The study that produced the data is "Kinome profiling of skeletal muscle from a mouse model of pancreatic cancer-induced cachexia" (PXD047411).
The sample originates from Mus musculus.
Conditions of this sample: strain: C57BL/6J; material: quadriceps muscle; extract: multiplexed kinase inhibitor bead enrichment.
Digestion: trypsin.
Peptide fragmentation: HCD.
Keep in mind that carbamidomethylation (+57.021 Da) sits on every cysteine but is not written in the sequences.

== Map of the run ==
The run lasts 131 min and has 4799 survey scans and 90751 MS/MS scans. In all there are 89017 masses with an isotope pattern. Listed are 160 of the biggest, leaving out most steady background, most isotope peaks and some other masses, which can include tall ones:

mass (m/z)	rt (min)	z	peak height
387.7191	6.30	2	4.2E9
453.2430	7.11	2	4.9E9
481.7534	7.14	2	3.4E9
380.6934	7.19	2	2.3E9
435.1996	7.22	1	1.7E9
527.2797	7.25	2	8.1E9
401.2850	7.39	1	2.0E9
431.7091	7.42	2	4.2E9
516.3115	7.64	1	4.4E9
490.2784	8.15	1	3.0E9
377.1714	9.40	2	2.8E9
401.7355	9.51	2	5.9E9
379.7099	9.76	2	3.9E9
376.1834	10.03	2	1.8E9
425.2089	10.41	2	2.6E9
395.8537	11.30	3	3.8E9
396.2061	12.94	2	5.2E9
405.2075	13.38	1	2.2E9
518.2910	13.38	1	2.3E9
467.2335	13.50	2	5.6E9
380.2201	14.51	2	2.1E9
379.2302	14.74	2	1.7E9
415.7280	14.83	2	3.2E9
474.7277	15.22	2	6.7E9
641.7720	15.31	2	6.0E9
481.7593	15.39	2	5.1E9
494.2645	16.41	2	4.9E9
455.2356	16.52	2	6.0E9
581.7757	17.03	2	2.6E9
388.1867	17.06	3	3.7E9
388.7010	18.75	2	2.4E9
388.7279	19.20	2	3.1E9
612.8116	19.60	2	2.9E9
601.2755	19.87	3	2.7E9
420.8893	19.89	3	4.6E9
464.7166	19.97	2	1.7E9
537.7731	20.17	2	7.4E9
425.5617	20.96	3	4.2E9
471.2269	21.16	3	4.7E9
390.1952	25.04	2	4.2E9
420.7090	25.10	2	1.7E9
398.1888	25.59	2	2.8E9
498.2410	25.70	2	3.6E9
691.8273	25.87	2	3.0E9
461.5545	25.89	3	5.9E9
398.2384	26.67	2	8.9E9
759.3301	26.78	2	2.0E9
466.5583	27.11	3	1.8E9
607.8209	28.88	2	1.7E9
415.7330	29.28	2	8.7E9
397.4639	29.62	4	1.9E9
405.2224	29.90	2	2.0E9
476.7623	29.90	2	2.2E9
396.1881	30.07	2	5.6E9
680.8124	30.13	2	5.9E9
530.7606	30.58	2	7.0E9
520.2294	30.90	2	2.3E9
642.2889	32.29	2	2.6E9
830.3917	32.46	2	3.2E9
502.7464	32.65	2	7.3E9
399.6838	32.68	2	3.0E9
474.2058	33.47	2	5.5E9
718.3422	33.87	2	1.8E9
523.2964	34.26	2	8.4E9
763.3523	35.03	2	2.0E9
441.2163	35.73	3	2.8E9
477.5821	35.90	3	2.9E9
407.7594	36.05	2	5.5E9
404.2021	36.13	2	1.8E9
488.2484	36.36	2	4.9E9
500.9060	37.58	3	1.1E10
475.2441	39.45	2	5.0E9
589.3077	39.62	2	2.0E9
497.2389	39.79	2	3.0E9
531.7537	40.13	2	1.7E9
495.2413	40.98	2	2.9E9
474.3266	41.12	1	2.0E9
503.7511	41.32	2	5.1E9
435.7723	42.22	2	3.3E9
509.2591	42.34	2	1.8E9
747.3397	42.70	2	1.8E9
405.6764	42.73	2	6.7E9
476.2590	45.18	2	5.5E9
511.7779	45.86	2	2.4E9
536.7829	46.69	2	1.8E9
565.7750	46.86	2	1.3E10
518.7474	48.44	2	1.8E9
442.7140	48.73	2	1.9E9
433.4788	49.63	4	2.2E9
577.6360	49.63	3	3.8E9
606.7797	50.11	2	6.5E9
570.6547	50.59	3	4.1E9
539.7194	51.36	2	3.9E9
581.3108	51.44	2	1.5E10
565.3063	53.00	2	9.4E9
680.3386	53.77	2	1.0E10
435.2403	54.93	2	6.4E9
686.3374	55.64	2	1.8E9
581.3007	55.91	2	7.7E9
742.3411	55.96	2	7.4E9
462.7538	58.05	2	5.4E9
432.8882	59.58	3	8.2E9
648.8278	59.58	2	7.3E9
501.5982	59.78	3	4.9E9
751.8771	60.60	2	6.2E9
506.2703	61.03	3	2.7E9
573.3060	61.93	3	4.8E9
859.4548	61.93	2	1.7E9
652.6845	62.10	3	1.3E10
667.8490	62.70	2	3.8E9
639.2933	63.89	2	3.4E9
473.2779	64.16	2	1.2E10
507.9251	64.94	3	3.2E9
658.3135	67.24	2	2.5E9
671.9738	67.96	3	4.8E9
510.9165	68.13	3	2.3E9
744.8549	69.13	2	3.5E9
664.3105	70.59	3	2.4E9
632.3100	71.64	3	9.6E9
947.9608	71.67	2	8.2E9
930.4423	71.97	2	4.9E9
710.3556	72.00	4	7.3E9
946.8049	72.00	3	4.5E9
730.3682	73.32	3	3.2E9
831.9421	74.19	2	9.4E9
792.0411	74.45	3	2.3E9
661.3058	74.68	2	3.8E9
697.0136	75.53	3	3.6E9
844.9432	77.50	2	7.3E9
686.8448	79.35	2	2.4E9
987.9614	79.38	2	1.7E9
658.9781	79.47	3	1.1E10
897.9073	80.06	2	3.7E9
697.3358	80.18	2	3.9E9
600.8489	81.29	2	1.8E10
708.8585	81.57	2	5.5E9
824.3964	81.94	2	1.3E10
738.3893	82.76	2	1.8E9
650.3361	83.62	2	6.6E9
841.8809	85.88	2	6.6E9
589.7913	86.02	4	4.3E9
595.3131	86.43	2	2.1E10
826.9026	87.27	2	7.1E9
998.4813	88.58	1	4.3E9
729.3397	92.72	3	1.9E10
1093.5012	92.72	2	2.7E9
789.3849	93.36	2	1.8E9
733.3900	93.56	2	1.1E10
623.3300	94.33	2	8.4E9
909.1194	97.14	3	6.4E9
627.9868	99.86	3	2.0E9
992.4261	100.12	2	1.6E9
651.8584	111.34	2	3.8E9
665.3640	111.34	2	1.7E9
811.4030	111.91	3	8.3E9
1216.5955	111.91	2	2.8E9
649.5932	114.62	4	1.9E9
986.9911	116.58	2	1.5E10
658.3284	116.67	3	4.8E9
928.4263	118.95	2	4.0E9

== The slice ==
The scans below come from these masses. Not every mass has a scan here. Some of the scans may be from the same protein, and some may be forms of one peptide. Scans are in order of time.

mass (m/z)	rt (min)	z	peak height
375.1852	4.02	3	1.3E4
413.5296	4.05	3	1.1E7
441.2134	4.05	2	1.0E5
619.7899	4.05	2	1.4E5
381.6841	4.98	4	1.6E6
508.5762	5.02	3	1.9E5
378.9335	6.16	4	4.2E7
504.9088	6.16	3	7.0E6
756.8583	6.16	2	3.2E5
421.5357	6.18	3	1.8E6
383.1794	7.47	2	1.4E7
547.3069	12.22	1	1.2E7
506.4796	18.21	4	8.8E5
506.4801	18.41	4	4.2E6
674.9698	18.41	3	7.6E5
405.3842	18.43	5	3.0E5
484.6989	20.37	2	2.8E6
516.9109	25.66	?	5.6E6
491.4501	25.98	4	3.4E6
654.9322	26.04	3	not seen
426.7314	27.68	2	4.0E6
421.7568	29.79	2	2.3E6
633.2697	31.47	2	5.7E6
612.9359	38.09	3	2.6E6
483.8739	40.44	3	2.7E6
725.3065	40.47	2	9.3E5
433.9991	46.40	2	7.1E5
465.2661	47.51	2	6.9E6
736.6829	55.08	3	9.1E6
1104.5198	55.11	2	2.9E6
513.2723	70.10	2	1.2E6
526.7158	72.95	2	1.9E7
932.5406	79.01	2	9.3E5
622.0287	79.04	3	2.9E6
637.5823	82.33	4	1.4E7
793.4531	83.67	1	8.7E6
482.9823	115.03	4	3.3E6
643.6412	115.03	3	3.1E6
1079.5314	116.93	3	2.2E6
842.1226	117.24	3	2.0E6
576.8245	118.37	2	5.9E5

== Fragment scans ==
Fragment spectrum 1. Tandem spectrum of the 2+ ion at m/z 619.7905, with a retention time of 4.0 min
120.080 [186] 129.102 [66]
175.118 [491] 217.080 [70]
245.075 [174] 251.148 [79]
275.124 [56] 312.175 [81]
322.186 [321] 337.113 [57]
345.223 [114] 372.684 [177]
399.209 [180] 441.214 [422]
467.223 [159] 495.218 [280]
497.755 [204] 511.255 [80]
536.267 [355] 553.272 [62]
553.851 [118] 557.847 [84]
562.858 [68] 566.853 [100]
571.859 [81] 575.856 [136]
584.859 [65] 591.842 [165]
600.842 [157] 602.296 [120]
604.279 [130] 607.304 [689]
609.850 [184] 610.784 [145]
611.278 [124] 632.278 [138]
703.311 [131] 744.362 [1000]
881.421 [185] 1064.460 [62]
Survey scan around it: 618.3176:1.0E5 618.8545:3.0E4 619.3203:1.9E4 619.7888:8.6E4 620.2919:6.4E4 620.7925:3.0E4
Putative peptide: DELHHAHSHR
How sure: 0.99
Explained peaks: y1 (175.118), a2 (217.080), b2 (245.075), int LH (251.148), int HH (275.124), y2 (312.175), y6^2 (372.684), y3 (399.209), y7^2 (441.214), a4 (467.223), b4 (495.218), y8^2 (497.755), y4 (536.267), y9-H2O^2 (553.272), a5 (604.279), y5 (607.304), parent-H2O^2 (610.784), parent-NH3^2 (611.278), b5 (632.278), b6 (703.311), y6 (744.362), y7 (881.421), b9 (1064.460)

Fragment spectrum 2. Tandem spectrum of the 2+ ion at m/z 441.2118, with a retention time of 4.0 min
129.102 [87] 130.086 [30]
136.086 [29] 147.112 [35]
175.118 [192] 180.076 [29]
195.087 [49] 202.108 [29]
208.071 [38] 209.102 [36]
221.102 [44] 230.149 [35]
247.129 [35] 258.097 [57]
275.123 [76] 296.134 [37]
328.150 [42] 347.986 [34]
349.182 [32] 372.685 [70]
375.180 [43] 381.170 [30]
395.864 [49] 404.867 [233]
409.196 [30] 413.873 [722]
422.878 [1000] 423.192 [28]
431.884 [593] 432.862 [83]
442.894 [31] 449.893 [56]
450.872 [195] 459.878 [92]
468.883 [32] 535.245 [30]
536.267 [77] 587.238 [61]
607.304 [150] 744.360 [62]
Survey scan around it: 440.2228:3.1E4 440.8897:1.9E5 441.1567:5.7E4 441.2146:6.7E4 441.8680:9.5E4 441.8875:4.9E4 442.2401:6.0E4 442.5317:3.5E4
Relative to scan 1, the neutral mass is about 357.16 Da lighter. The two peak together, so the shorter may have broken off the longer in the ion source. The peaks in common include scan 1's y1, y4, y5, y6 and y6^2. Moved by the same mass: scan 1's b5 to 275.123 (b2 here).
Putative peptide: HHAHSHR
How sure: 0.98
Explained peaks: y1 (175.118), a2 (247.129), b2 (275.123), b3-H2O (328.150), y6^2 (372.685), y4 (536.267), y5 (607.304), y6 (744.360)

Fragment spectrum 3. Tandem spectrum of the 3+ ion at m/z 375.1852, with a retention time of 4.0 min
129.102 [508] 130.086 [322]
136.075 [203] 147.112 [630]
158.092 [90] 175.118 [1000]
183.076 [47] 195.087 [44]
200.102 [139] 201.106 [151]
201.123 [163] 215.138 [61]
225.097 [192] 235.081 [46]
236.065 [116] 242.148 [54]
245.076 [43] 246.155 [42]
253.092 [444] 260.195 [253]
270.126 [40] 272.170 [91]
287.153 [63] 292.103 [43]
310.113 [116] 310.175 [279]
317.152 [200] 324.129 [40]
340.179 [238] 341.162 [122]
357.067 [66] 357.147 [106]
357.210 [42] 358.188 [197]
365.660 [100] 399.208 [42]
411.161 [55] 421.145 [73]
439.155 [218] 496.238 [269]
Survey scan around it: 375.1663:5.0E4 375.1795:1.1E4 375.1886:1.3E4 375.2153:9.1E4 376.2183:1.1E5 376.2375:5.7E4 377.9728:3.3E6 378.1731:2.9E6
Putative peptide: no confident match

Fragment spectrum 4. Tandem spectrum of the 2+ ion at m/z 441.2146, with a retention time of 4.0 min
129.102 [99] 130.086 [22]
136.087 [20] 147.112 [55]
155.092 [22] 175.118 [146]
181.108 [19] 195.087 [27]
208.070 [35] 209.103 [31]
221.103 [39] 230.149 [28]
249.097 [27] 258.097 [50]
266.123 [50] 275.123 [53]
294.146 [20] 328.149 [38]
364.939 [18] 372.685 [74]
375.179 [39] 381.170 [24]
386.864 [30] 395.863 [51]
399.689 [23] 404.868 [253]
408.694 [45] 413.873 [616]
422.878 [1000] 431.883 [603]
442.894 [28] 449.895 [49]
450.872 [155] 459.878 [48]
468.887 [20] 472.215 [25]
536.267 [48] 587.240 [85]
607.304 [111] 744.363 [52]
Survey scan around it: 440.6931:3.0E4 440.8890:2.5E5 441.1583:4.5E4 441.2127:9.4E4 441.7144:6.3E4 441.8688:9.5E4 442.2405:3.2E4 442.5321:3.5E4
The same precursor as scan 2 and at about the same time. The peaks in common include scan 2's b2, y1, y4, y5, y6 and y6^2.
Putative peptide: HHAHSHR
How sure: 0.75
Also possible: anything else (prob. 0.25)
Explained peaks: y1 (175.118), b2 (275.123), b3-H2O (328.149), y6^2 (372.685), y4 (536.267), y5 (607.304), y6 (744.363)

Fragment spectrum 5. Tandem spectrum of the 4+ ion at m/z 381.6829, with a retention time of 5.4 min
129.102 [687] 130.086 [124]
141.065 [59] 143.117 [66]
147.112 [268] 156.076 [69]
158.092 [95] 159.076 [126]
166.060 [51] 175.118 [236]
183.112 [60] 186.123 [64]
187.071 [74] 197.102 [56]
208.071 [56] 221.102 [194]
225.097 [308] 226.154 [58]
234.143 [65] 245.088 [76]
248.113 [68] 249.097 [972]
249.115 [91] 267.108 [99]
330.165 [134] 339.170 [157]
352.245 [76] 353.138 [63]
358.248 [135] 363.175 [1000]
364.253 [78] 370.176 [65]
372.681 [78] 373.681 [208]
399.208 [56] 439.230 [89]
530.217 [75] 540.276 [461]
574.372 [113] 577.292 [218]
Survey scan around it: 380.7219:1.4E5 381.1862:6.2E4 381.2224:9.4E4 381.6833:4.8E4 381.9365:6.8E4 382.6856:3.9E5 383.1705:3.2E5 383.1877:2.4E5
Against scan 1, this peptide measures about 285.14 Da heavier. Recurring here: scan 1's y1, y3 and y6^2. Moved by the same mass: scan 1's b2 to 530.217 (b4 here).
Putative peptide: ERDELHHAHSHR
How sure: 0.90
Explained peaks: y1-NH3 (158.092), y1 (175.118), y6^2 (372.681), y3 (399.208), b4 (530.217)

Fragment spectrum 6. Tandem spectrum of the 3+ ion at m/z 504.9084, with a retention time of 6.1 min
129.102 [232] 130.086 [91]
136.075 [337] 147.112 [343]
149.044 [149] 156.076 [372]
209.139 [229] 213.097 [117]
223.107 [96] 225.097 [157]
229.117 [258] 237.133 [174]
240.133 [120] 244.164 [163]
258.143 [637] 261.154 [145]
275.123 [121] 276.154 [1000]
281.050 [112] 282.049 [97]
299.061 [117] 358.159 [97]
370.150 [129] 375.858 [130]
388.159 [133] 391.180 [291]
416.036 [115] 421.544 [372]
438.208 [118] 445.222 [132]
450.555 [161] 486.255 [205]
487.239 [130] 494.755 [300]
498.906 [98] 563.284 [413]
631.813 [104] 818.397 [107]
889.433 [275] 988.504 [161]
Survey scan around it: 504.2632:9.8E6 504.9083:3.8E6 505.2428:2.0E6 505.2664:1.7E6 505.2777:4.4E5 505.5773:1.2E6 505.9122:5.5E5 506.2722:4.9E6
Putative peptide: YSHHVASHRPQGH
How sure: 0.99
Explained peaks: imm Y (136.075), y1 (156.076), y2 (213.097), a2 (223.107), int VAS-H2O (240.133), int VAS (258.143), b3-H2O (370.150), y10^3 (375.858), b3 (388.159), y11^3 (421.544), y4 (438.208), y8^2 (445.222), y12^3 (450.555), y9^2 (494.755), parent-H2O^3 (498.906), y10^2 (563.284), y11^2 (631.813), y7 (818.397), y8 (889.433), y9 (988.504)

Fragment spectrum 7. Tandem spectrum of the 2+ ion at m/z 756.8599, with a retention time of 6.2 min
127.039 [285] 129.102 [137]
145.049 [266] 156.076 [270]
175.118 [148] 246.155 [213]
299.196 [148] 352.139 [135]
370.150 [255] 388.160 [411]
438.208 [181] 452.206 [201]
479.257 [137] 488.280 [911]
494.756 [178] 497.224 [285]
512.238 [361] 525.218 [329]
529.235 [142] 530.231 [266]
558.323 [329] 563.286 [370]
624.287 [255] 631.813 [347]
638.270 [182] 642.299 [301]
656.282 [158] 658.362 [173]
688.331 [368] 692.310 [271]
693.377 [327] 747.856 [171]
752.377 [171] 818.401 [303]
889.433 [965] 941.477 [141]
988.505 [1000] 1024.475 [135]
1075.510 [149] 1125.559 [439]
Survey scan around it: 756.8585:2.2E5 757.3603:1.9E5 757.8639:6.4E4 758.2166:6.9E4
The same neutral mass as scan 6, in a different charge state and at about the same time. The peaks in common include scan 6's y1, y4, y7, y8, y9, y9^2, y10^2 and y11^2.
Putative peptide: YSHHVASHRPQGH
How sure: 0.99
Explained peaks: y1 (156.076), b3-H2O (370.150), b3 (388.160), y4 (438.208), y9^2 (494.756), a4 (497.224), b4 (525.218), y10^2 (563.286), b5 (624.287), y11^2 (631.813), b11-NH3^2 (642.299), parent-H2O^2 (747.856), y7 (818.401), y8 (889.433), y9 (988.505), b9 (1075.510), y10 (1125.559)

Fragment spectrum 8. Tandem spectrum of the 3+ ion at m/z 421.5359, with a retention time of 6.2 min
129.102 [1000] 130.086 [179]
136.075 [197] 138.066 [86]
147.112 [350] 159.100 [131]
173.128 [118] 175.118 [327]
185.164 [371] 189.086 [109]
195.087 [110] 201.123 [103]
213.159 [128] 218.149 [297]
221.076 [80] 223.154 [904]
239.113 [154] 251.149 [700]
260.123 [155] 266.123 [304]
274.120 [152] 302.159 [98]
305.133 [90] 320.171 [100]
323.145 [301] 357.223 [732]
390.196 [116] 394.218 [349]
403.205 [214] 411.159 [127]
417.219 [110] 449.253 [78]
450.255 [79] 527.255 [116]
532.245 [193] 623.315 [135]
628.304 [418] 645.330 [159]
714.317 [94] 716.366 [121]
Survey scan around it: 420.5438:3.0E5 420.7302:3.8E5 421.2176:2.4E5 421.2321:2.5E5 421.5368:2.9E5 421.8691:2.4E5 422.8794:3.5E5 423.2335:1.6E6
Putative peptide: THNGHALDNQR
How sure: 0.99
Explained peaks: y1 (175.118), b2 (239.113), b5^2 (274.120), y3 (417.219), y4 (532.245), y5-NH3 (628.304), y5 (645.330), y6 (716.366)

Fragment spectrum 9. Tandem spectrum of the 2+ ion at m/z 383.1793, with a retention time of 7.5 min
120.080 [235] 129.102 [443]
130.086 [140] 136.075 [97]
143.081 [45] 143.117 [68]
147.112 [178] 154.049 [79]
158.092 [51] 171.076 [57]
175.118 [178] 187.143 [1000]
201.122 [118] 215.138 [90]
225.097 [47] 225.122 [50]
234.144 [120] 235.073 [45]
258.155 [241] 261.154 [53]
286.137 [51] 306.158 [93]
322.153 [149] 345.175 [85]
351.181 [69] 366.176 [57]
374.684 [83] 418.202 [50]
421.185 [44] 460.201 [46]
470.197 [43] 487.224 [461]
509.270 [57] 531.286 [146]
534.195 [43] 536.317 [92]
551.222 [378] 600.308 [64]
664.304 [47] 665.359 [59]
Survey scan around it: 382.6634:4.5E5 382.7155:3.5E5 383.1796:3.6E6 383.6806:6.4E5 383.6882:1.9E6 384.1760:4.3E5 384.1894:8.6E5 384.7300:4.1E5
Putative peptide: EVGSSMR
How sure: 0.25
Also possible: anything else (prob. 0.75)
Explained peaks: y1-NH3 (158.092), y1 (175.118), a2 (201.122), b3 (286.137), y2 (306.158), b5 (460.201)

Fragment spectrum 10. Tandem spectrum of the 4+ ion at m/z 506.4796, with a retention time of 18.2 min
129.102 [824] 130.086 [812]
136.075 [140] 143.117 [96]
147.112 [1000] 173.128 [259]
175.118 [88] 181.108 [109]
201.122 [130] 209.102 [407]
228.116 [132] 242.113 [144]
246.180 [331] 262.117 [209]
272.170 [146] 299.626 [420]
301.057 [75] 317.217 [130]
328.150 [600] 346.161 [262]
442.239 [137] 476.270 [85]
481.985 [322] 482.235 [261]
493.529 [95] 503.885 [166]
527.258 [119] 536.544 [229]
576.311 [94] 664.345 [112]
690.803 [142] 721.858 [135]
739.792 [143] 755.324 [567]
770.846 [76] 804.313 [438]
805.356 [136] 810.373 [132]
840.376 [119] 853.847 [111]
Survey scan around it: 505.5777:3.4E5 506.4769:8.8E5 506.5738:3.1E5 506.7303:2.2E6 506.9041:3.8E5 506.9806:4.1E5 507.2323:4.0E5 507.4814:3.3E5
Putative peptide: HAHHDLGRES[+79.9663]EEEVAVK
How sure: 0.95
Explained peaks: y1-H2O (129.102), y1-NH3 (130.086), y1 (147.112), a2 (181.108), b2 (209.102), b4^2 (242.113), y2 (246.180), b5^2 (299.626), y3 (317.217), b3-H2O (328.150), b3 (346.161), int DLGR (442.239), parent-H3PO4^4 (481.985), parent-H3PO4^4 iso1 (482.235), b12^3 (493.529), b13^3 (536.544), y12-H3PO4^2 (664.345), b12-H3PO4^2 (690.803), y13-H3PO4^2 (721.858), b12^2 (739.792), b13-H3PO4^2 (755.324), y13^2 (770.846), b13^2 (804.313), b15-H3PO4^2 (840.376), b14^2 (853.847)

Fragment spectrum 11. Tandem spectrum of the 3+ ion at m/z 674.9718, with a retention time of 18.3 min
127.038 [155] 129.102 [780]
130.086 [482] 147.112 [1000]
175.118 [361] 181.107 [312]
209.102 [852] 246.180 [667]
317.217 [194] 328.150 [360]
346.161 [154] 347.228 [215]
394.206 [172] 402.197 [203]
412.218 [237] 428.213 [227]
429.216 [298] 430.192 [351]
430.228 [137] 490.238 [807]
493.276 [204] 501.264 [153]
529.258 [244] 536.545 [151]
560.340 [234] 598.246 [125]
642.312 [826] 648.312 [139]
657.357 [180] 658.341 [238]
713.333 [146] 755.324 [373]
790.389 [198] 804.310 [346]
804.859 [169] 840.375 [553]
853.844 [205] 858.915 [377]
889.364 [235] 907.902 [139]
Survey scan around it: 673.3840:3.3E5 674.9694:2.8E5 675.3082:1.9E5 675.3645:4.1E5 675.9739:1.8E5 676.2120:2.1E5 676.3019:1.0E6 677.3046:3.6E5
Same neutral mass as scan 10, at another charge and at about the same time. The peaks in common include that scan's b2, b3, b13^2, b14^2, y1, y2 and y3.
Putative peptide: HAHHDLGRES[+79.9663]EEEVAVK
How sure: 0.80
Also possible: anything else (prob. 0.20)
Explained peaks: y1-H2O (129.102), y1-NH3 (130.086), y1 (147.112), a2 (181.107), b2 (209.102), y2 (246.180), y3 (317.217), b3-H2O (328.150), b3 (346.161), b5 (598.246), parent-H3PO4^3 (642.312), y12^2 (713.333), b13-H3PO4^2 (755.324), y14-H3PO4^2 (790.389), b13^2 (804.310), b14-H3PO4^2 (804.859), b15-H3PO4^2 (840.375), b14^2 (853.844), y15-H3PO4^2 (858.915), b15^2 (889.364), y15^2 (907.902)

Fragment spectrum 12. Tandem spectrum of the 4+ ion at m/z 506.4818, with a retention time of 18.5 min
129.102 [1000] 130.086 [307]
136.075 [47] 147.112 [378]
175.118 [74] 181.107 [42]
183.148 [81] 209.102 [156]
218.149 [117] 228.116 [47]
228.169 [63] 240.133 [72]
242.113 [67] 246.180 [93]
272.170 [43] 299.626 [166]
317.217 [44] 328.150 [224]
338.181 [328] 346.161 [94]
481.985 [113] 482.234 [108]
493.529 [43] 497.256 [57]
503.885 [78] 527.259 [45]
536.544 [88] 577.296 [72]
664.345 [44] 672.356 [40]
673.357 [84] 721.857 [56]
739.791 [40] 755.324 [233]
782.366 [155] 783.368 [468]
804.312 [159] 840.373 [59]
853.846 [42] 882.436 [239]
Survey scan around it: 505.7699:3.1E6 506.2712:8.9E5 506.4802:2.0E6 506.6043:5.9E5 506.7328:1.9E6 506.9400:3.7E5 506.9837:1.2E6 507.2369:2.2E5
Same precursor as scan 10 and at about the same time. The peaks in common include scan 10's b12^2, b12^3, b13^2, b13^3, b14^2, y1, y2 and y3.
Putative peptide: HAHHDLGRES[+79.9663]EEEVAVK
How sure: 0.90
Explained peaks: y1-H2O (129.102), y1-NH3 (130.086), y1 (147.112), a2 (181.107), b2 (209.102), y2-H2O (228.169), b4^2 (242.113), y2 (246.180), b5^2 (299.626), y3 (317.217), b3-H2O (328.150), b3 (346.161), parent-H3PO4^4 (481.985), parent-H3PO4^4 iso1 (482.234), b12^3 (493.529), b13^3 (536.544), y12-H3PO4^2 (664.345), y13-H3PO4^2 (721.857), b12^2 (739.791), b13-H3PO4^2 (755.324), b13^2 (804.312), b15-H3PO4^2 (840.373), b14^2 (853.846)

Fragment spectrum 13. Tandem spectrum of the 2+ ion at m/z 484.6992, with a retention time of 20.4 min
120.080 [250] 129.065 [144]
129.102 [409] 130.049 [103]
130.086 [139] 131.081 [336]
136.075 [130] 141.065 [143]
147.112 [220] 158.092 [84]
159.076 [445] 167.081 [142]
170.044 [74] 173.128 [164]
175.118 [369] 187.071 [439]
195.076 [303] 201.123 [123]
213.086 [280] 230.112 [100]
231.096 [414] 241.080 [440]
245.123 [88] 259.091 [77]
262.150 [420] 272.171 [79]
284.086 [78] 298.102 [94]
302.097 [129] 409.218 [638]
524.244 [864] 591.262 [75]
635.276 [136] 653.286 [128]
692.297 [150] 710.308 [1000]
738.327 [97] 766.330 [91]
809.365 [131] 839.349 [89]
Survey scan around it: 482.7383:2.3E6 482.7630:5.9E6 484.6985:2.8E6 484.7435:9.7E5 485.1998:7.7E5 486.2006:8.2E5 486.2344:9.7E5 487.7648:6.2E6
Putative peptide: EEGEDFSR
How sure: 0.99
Explained peaks: imm F (120.080), y1-NH3 (158.092), int EG-CO (159.076), y1 (175.118), int EG (187.071), a2 (231.096), b2-H2O (241.080), y2-NH3 (245.123), b2 (259.091), y2 (262.150), int GED-H2O (284.086), b3-H2O (298.102), int GED (302.097), y3 (409.218), y4 (524.244), y5-H2O (635.276), y5 (653.286), y6-H2O (692.297), y6 (710.308), y7 (839.349)

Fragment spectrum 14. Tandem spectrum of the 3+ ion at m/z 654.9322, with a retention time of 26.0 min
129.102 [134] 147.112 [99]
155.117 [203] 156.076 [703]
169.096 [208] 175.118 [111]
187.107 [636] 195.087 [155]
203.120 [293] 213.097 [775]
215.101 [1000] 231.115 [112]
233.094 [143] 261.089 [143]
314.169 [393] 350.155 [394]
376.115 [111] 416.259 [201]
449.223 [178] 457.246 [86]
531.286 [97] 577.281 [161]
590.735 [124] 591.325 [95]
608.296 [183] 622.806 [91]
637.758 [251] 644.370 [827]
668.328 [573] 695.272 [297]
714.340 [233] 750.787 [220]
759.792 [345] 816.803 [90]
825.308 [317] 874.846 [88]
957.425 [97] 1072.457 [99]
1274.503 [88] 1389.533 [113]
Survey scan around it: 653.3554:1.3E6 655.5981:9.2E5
Putative peptide: VDVMEDSDDNEHQVHGH
How sure: 0.99
Explained peaks: y1 (156.076), a2 (187.107), y2-H2O (195.087), int VM-CO (203.120), y2 (213.097), b2 (215.101), int VM (231.115), int ME-CO (233.094), int ME (261.089), b3 (314.169), y3 (350.155), int MED (376.115), y4 (449.223), y5 (577.281), y11^2 (637.758), y12^2 (695.272), y6 (714.340), y13-H2O^2 (750.787), y13^2 (759.792), y14-NH3^2 (816.803), y14^2 (825.308), y15^2 (874.846), y8 (957.425), y9 (1072.457), y11 (1274.503), y12 (1389.533)

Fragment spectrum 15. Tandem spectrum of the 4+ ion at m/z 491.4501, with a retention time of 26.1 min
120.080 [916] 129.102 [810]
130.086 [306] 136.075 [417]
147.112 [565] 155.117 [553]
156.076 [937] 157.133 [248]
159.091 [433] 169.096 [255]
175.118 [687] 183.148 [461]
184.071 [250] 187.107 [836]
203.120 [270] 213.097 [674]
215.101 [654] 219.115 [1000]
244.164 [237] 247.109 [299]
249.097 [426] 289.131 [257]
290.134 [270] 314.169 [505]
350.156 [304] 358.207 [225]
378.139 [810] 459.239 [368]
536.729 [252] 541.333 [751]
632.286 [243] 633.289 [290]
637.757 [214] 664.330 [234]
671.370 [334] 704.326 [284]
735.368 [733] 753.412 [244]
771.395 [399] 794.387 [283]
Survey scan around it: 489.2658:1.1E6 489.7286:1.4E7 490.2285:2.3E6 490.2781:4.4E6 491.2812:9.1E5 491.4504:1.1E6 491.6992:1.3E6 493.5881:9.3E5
The same neutral mass as scan 14, at another charge and at about the same time. Shared peaks include scan 14's b2, b3, y1, y2, y3 and y11^2.
Putative peptide: VDVMEDSDDNEHQVHGH
How sure: 0.90
Explained peaks: y1 (156.076), a2 (187.107), y2 (213.097), b2 (215.101), b3 (314.169), y3 (350.156), y9^2 (536.729), y11^2 (637.757)

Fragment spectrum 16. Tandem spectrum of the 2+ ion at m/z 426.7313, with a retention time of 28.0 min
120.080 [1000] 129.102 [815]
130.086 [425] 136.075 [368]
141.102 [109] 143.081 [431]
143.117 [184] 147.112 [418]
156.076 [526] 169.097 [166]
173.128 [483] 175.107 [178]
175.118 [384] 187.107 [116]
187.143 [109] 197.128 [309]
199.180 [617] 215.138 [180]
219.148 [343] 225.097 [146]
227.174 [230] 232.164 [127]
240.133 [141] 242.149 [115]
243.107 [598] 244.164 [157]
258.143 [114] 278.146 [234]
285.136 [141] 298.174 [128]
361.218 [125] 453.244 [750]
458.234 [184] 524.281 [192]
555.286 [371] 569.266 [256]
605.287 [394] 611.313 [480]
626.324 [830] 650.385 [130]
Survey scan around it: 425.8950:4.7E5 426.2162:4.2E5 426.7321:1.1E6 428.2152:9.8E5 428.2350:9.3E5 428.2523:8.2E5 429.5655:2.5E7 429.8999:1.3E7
Putative peptide: AAVSAPLSH
How sure: 0.99
Explained peaks: b2 (143.081), y1 (156.076), y2-H2O (225.097), int AVS-H2O (240.133), b3 (242.149), y2 (243.107), int AVS (258.143), int PLS (298.174), y4 (453.244), y5 (524.281), y6 (611.313)

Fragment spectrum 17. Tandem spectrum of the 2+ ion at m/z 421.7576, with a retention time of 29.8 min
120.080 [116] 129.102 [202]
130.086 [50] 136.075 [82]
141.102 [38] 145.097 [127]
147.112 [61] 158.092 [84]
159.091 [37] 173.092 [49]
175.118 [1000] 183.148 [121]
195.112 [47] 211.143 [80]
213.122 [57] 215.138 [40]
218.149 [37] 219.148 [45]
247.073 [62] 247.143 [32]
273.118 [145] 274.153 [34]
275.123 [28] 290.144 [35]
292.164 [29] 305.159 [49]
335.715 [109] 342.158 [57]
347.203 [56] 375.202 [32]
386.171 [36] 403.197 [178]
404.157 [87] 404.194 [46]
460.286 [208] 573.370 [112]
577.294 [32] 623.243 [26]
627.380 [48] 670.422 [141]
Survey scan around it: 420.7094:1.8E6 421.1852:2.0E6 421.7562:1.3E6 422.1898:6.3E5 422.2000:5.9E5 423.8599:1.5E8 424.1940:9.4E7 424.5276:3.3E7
Putative peptide: TAPLIATR
How sure: 0.85
Also possible: anything else (prob. 0.15)
Explained peaks: a2 (145.097), y1-NH3 (158.092), b2 (173.092), y1 (175.118), int PL-CO (183.148), int PL (211.143), y6^2 (335.715), y3 (347.203), y4 (460.286), y5 (573.370), y6 (670.422)

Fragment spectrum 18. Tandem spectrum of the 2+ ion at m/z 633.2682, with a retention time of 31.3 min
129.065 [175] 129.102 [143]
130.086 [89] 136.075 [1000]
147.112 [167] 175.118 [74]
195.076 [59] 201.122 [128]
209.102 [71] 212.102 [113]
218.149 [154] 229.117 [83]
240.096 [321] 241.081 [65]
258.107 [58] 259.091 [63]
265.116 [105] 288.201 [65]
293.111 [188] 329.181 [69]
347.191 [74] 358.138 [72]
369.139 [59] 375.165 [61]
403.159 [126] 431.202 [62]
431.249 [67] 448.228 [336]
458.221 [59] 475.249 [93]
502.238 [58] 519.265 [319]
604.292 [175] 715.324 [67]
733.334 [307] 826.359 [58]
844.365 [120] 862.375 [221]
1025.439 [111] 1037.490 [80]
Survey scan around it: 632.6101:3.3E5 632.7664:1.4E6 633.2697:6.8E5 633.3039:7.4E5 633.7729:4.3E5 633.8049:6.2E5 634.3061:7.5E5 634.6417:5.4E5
Putative peptide: none found

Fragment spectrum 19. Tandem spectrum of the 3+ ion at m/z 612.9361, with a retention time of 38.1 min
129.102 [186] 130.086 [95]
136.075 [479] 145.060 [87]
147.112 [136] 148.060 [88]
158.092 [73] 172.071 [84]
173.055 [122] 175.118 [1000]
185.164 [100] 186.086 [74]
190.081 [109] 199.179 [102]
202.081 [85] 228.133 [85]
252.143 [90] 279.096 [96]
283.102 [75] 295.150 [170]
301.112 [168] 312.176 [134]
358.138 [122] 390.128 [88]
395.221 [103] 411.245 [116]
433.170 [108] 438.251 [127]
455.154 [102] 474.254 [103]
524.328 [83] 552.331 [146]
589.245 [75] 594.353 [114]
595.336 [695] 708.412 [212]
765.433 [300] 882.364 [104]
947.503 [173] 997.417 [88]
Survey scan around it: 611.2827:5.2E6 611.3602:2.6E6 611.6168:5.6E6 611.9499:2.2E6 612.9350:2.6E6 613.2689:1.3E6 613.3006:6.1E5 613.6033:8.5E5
Putative peptide: DGQVINETSQHHDDLE
How sure: 0.60
Also possible: anything else (prob. 0.40)
Explained peaks: a2 (145.060), y1 (148.060), b2 (173.055), b3-H2O (283.102), b3 (301.112)

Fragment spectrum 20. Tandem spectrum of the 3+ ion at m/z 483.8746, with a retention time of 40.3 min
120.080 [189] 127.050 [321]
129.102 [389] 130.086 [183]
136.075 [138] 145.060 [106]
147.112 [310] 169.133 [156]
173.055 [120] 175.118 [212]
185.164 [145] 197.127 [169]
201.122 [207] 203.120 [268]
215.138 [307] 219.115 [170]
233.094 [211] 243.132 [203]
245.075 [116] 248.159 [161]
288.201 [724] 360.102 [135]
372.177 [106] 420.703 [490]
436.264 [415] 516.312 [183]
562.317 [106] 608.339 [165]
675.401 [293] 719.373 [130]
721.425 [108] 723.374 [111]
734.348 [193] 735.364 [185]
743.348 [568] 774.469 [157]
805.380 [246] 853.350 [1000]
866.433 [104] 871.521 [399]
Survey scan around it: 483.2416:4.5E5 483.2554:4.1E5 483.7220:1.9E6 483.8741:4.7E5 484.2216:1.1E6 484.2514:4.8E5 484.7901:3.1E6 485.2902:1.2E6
Putative peptide: GDDEDISTEFGHK
How sure: 0.90
Explained peaks: imm F (120.080), y1-H2O (129.102), y1-NH3 (130.086), a2 (145.060), y1 (147.112), b2 (173.055), y7 (805.380)

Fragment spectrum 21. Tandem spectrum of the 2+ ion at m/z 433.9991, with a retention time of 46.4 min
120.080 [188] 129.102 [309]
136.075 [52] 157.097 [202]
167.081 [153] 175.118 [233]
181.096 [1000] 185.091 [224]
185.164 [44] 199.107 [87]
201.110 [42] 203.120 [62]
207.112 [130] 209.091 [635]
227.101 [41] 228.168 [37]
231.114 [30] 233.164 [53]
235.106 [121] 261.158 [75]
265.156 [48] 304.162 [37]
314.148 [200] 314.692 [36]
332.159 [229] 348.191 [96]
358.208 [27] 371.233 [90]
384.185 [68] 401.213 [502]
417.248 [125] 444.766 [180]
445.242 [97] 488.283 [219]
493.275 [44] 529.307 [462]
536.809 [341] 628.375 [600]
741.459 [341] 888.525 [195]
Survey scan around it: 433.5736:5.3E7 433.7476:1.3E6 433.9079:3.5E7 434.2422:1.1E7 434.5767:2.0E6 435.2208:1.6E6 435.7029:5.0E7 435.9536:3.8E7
Putative peptide: unknown
Some peaks fit a peptide that may have been co-isolated: EPPSFLVKPER/3 at m/z 433.57, with y1 (175.118), b2 (227.101), y2 (304.162), y3 (401.213), y4 (529.307), y5 (628.375), y6 (741.459), y7 (888.525)

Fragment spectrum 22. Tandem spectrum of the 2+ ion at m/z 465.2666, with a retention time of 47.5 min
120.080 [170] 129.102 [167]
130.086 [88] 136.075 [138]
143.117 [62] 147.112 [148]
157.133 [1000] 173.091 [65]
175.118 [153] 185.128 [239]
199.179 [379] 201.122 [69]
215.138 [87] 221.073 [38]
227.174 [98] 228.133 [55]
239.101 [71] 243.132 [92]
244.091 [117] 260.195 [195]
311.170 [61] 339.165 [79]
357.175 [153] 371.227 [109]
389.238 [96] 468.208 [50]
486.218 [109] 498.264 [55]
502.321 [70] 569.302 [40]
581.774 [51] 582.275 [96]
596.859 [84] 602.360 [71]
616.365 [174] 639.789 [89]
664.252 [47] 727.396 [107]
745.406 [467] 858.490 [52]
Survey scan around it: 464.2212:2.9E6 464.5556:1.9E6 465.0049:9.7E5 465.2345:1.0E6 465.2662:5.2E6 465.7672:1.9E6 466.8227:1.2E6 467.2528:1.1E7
Putative peptide: ALENIELK
How sure: 0.99
Explained peaks: y1-H2O (129.102), y1-NH3 (130.086), y1 (147.112), a2 (157.133), b2 (185.128), int LE-CO (215.138), int NI (228.133), int LE (243.132), int EN (244.091), y2 (260.195), int LEN-H2O (339.165), int LEN (357.175), y3-H2O (371.227), y3 (389.238), int ENIE (486.218), y4 (502.321), y5 (616.365), y6-H2O (727.396), y6 (745.406), y7 (858.490)

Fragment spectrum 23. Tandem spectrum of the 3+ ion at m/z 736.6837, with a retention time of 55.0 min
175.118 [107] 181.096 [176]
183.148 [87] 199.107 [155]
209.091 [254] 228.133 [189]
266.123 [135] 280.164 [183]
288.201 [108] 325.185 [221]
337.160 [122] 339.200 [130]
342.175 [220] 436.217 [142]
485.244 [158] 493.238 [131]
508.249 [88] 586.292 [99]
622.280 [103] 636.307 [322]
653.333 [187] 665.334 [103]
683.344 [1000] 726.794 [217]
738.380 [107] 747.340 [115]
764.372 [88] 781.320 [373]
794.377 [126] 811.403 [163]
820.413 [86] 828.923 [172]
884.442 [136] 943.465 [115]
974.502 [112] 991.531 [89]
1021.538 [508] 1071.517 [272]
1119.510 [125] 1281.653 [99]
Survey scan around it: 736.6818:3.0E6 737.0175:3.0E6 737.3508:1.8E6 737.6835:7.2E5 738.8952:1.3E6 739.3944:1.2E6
Putative peptide: EPVQGEIAHQPLQPTGPS[+79.9663]SR
How sure: 0.45
Also possible: EPVQGEIAHQPLQPTGPSS[+79.9663]R (prob. 0.40); anything else (prob. 0.15)
Explained peaks (first sequence): y1 (175.118), a2 (199.107), b2-H2O (209.091), int VQ (228.133), int HQ (266.123), int PVQ (325.185), int AHQ (337.160), int QPL (339.200), y7-H3PO4^2 (342.175), b4-H2O (436.217), y5-H3PO4 (485.244), b5-H2O (493.238), y6-H3PO4 (586.292), b6-H2O (622.280), y7-H3PO4 (683.344), y7 (781.320), y8-H3PO4 (811.403), y16-H3PO4^2 (828.923), b9-H2O (943.465), y10-H3PO4 (1021.538), b10-H2O (1071.517), y10 (1119.510), b12-H2O (1281.653)

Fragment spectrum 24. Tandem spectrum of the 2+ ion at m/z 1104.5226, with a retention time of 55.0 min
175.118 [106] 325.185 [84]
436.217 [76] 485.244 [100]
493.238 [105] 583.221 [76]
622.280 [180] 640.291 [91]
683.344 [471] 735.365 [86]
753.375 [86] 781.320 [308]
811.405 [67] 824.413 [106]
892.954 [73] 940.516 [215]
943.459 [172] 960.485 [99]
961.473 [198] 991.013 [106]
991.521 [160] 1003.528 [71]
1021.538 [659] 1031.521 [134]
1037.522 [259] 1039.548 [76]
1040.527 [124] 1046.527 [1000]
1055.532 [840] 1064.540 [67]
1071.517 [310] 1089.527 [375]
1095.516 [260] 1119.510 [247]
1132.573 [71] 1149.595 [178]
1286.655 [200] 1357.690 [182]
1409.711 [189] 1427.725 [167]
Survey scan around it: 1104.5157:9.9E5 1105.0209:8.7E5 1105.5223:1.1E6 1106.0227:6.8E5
Putative peptide: EPVQGEIAHQPLQPTGPSS[+79.9663]R
How sure: 0.50
Also possible: EPVQGEIAHQPLQPTGPS[+79.9663]SR (prob. 0.50)
Explained peaks (first sequence): y1 (175.118), int PVQ (325.185), b4-H2O (436.217), y5-H3PO4 (485.244), b5-H2O (493.238), y5 (583.221), b6-H2O (622.280), b6 (640.291), y7-H3PO4 (683.344), b7-H2O (735.365), b7 (753.375), y7 (781.320), y8-H3PO4 (811.405), b8 (824.413), y17-H3PO4^2 (892.954), b9-H2O (943.459), b9 (961.473), y19-H3PO4^2 (991.013), y19-H3PO4^2 iso1 (991.521), y10-H3PO4 (1021.538), parent-H3PO4^2 (1055.532), b10-H2O (1071.517), b10 (1089.527), parent-H2O^2 (1095.516), y10 (1119.510), y11-H3PO4 (1149.595), y12-H3PO4 (1286.655), y13-H3PO4 (1357.690), b13-H2O (1409.711), b13 (1427.725)

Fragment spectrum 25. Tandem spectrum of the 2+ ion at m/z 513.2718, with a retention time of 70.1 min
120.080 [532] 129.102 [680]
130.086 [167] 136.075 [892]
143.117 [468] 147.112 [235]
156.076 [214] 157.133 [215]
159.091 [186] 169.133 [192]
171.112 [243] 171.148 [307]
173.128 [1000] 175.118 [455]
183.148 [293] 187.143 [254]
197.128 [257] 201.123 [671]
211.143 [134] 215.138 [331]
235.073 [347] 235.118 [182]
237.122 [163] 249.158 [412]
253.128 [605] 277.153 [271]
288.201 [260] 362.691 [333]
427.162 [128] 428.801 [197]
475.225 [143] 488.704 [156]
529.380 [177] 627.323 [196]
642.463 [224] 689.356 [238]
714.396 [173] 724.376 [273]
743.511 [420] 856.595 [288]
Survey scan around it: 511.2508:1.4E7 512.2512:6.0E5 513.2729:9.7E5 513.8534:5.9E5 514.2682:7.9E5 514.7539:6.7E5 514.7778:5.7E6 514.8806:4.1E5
Putative peptide: SITPLGGFPH
How sure: 0.99
Explained peaks: imm F (120.080), y1 (156.076), a2 (173.128), b2 (201.123), y2-H2O (235.118), y2 (253.128), y7^2 (362.691), y6 (627.323), y7 (724.376)

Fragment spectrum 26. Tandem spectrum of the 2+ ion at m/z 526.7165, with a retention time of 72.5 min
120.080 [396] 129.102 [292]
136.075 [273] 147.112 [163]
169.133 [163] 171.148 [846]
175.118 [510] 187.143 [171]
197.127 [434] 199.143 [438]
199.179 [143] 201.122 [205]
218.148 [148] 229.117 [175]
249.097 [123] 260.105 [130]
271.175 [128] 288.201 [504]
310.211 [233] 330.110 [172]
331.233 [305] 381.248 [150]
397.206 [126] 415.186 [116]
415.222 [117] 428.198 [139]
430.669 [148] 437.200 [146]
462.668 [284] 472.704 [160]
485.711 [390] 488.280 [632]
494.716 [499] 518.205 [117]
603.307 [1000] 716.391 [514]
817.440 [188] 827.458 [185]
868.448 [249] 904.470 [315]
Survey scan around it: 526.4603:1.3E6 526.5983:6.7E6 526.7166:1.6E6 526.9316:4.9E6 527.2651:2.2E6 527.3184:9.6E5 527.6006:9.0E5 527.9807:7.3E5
Putative peptide: no confident match
Some peaks fit a peptide that may have been co-isolated: VVESMQSTLDAEIR/3 at m/z 526.60, with y1 (175.118), b2 (199.143), y2 (288.201), b4 (415.222), y4 (488.280), y5 (603.307), y6 (716.391), y7 (817.440), y8 (904.470)

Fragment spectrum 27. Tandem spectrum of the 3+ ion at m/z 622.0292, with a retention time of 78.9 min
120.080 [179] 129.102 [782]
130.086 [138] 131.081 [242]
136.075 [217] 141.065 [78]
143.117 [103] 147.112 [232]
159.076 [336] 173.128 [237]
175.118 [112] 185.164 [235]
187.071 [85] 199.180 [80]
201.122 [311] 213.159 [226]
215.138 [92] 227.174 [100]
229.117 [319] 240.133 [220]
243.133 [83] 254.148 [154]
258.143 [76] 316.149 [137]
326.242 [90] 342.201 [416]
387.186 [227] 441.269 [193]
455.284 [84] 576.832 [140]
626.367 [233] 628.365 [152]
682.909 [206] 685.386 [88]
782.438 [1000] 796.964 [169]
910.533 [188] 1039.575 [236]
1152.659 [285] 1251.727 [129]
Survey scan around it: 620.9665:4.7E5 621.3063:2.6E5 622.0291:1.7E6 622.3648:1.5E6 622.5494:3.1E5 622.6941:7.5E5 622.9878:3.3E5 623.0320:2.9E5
Putative peptide: ASIDILVIEKPGPPSSIK
How sure: 0.99
Explained peaks: y1-H2O (129.102), y1-NH3 (130.086), a2 (131.081), b2-H2O (141.065), y1 (147.112), b2 (159.076), int SI-CO (173.128), int LV-CO (185.164), int IL-CO (199.180), int SI (201.122), int LV (213.159), int IE-CO (215.138), int IL (227.174), int ID (229.117), int EK-H2O (240.133), int IE (243.133), b3-H2O (254.148), int EK (258.143), int SID (316.149), int ILV (326.242), int IDI (342.201), b4 (387.186), int DILV (441.269), int IDIL (455.284), y11^2 (576.832), y12^2 (626.367), y6 (628.365), y13^2 (682.909), y7 (685.386), y8 (782.438), y15^2 (796.964), y9 (910.533), y10 (1039.575), y11 (1152.659), y12 (1251.727)

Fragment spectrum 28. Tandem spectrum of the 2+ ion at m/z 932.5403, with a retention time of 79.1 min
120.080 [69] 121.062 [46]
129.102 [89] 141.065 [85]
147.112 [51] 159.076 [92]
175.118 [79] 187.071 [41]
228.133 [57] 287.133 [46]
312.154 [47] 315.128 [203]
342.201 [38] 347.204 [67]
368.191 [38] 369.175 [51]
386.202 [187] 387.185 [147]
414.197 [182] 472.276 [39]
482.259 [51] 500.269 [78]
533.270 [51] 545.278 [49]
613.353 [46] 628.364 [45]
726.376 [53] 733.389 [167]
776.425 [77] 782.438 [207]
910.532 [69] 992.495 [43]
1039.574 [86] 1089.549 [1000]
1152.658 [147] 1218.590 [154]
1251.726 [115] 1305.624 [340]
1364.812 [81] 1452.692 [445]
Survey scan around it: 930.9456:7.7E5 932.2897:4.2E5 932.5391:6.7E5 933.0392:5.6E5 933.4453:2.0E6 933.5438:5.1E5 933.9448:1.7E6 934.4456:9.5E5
The same neutral mass as scan 27, in a different charge state and at about the same time. The peaks in common include scan 27's b4, y1, y6, y8, y9, y10, y11 and y12.
Putative peptide: ASIDILVIEKPGPPSSIK
How sure: 0.99
Explained peaks: y1-H2O (129.102), b2-H2O (141.065), y1 (147.112), b2 (159.076), int IDI (342.201), b4-H2O (369.175), b4 (387.185), a5 (472.276), b5-H2O (482.259), b5 (500.269), b6 (613.353), y6 (628.364), y8 (782.438), y9 (910.532), y10 (1039.574), y11 (1152.658), y12 (1251.726), y13 (1364.812)

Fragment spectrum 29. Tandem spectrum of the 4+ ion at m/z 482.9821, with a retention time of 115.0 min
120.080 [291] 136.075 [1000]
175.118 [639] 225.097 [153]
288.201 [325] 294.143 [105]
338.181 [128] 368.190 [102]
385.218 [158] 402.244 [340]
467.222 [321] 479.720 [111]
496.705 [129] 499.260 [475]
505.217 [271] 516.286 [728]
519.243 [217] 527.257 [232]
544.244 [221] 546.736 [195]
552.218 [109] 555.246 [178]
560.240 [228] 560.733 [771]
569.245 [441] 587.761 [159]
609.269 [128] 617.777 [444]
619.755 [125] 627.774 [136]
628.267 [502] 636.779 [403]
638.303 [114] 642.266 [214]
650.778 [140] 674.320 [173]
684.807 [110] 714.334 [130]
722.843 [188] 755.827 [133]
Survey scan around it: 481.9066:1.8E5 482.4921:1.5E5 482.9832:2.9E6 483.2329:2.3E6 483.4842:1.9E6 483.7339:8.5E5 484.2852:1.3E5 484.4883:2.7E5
Putative peptide: QNLEPLFEQYINNLR and a calcium ion in place of two protons (+37.947 Da), position not fixed by the fragments
How sure: 0.90
Explained peaks: imm F (120.080), imm Y (136.075), y1 (175.118), b2-H2O (225.097), y2 (288.201), b3-H2O (338.181), y3-NH3 (385.218), y3 (402.244), b4-H2O (467.222), y4-NH3 (499.260), y4 (516.286), y8^2 (544.244), y9-NH3^2 (609.269), y9^2 (617.777), y10^2 (674.320), y11-NH3^2 (714.334), y11^2 (722.843)

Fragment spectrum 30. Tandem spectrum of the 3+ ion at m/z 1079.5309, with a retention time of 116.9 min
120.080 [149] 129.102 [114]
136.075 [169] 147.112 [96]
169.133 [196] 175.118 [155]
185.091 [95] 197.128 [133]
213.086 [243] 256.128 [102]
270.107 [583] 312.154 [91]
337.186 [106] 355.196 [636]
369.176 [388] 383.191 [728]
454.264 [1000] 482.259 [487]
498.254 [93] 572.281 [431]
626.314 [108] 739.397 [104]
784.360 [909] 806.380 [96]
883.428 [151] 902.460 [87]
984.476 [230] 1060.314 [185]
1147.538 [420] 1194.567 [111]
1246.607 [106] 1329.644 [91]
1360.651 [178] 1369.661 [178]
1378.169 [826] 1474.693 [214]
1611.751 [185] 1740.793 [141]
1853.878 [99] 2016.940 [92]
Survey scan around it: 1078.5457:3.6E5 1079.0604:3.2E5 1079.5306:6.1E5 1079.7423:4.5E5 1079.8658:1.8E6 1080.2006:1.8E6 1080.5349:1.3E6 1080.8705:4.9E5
Putative peptide: VPDGLPSALEQLYLEHNNVYTVPDSYFR
How sure: 0.99
Explained peaks: imm F (120.080), imm Y (136.075), a2 (169.133), y1 (175.118), int PS (185.091), b2 (197.128), int PD (213.086), int PSA (256.128), int PDG (270.107), b3 (312.154), int GLPS (355.196), b4 (369.176), int PDGL (383.191), a5 (454.264), b5 (482.259), int PSALE (498.254), y4 (572.281), int PSALEQ (626.314), y6 (784.360), y13^2 (806.380), y7 (883.428), y8 (984.476), y9 (1147.538), y10 (1246.607), y22^2 (1329.644), y11 (1360.651), y23-NH3^2 (1369.661), y23^2 (1378.169), y12 (1474.693), y13 (1611.751), y14 (1740.793), y15 (1853.878), y16 (2016.940)

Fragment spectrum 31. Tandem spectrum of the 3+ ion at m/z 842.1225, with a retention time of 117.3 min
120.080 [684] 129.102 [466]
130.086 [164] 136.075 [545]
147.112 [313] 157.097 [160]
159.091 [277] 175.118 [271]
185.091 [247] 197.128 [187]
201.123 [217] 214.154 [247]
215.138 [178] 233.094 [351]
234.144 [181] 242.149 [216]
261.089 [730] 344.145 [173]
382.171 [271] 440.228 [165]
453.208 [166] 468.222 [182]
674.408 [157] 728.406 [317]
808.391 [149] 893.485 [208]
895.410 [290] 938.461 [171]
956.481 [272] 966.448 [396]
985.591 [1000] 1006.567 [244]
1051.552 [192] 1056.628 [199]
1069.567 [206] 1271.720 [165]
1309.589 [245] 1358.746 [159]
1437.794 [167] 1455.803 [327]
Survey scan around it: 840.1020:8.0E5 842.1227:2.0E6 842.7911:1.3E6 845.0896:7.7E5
Putative peptide: QIGWLTEQLPSGGTAPTLALLTEK
How sure: 0.90
Explained peaks: y1-H2O (129.102), y1-NH3 (130.086), y1 (147.112), int PS-CO (157.097), imm W (159.091), int PS (185.091), int LT-H2O (197.128), a2 (214.154), int LT (215.138), b2 (242.149), b4-NH3 (468.222), y6 (674.408), y15^2 (728.406), b8 (956.481), y9 (985.591), b9-H2O (1051.552), y10 (1056.628), b9 (1069.567), y13 (1271.720), y14 (1358.746), y15-H2O (1437.794), y15 (1455.803)

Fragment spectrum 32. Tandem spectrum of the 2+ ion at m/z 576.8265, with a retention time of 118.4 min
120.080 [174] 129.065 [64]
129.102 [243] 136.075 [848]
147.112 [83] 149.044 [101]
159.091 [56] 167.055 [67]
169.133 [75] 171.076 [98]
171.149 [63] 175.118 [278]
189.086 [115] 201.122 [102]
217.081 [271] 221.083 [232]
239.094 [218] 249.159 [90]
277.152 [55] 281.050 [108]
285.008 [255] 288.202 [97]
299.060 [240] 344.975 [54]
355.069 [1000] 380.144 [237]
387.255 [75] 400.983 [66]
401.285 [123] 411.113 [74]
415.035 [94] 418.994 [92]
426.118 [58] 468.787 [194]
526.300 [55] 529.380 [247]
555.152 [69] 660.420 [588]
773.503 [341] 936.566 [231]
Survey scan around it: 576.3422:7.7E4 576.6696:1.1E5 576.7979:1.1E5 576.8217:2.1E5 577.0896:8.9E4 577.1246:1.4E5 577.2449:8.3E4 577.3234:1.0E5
Putative peptide: none found

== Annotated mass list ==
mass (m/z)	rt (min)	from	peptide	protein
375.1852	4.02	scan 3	unknown	-
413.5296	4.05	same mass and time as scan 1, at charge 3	DELHHAHSHR	Hrc
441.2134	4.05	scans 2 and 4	HHAHSHR	Hrc
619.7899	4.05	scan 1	DELHHAHSHR	Hrc
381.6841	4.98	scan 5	ERDELHHAHSHR	Hrc
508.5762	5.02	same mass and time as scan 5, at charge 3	ERDELHHAHSHR	Hrc
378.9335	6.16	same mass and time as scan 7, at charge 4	YSHHVASHRPQGH	Hrc
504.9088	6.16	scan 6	YSHHVASHRPQGH	Hrc
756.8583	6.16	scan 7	YSHHVASHRPQGH	Hrc
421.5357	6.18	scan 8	THNGHALDNQR	Mybph
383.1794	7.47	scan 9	EVGSSMR (only a guess)	Fmod, if the peptide is right
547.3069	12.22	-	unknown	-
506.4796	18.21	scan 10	HAHHDLGRES[+79.9663]EEEVAVK	Hrc
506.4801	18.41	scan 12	HAHHDLGRES[+79.9663]EEEVAVK	Hrc
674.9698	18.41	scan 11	HAHHDLGRES[+79.9663]EEEVAVK (uncertain)	Hrc, if the peptide is right
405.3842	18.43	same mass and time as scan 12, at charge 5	HAHHDLGRES[+79.9663]EEEVAVK	Hrc
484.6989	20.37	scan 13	EEGEDFSR	Hrc
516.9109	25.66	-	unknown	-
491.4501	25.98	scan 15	VDVMEDSDDNEHQVHGH	Hrc
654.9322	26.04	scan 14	VDVMEDSDDNEHQVHGH	Hrc
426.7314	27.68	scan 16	AAVSAPLSH	Hrc
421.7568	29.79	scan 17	TAPLIATR	Snta1
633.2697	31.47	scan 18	unknown	-
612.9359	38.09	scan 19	DGQVINETSQHHDDLE (uncertain)	Vim, if the peptide is right
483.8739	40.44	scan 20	GDDEDISTEFGHK	Hrc
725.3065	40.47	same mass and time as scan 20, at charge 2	GDDEDISTEFGHK	Hrc
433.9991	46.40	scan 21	unknown	-
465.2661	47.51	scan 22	ALENIELK	Rpl3l
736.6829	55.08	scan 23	EPVQGEIAHQPLQPTGPS[+79.9663]SR (site uncertain)	Hrc
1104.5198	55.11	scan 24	EPVQGEIAHQPLQPTGPSS[+79.9663]R (site uncertain)	Hrc
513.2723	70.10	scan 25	SITPLGGFPH	Rpl3l
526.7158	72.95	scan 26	unknown	-
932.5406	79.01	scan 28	ASIDILVIEKPGPPSSIK	Mybph
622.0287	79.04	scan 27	ASIDILVIEKPGPPSSIK	Mybph
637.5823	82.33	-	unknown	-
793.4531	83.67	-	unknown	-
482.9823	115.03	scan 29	QNLEPLFEQYINNLR + a calcium ion in place of two protons (+37.947 Da) (site open)	KRT5 of Homo sapiens (or a close relative), a contaminant
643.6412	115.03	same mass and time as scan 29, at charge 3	QNLEPLFEQYINNLR + a calcium ion in place of two protons (+37.947 Da) (site open)	KRT5 of Homo sapiens (or a close relative), a contaminant
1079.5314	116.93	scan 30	VPDGLPSALEQLYLEHNNVYTVPDSYFR	Fmod
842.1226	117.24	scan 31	QIGWLTEQLPSGGTAPTLALLTEK	Snta1
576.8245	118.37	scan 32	unknown	-

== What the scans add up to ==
- Scans 1, 2, 5, 6, 7, 10, 12, 13, 14, 15, 16, 20, 23 and 24: 10 peptides of Histidine rich calcium binding protein (Hrc, G5E8J6). These scans cover residues 75-82, 181-197, 203-214, 412-441, 468-480, 499-518 and 588-596 of its 738 residues. Scans 4 and 11 may belong here too.
- Scans 8, 27 and 28: 2 peptides of Myosin-binding protein H (Mybph, P70402). These scans cover residues 215-225 and 263-280 of its 483 residues.
- Scans 17 and 31: 2 peptides of Alpha-1-syntrophin (Snta1, Q3UVD6). These scans cover residues 290-313 and 334-341 of its 499 residues.
- Scans 22 and 25: 2 peptides of Large ribosomal subunit protein uL3-like (Rpl3l, E9PWZ3). These scans cover residues 313-322 and 359-366 of its 407 residues.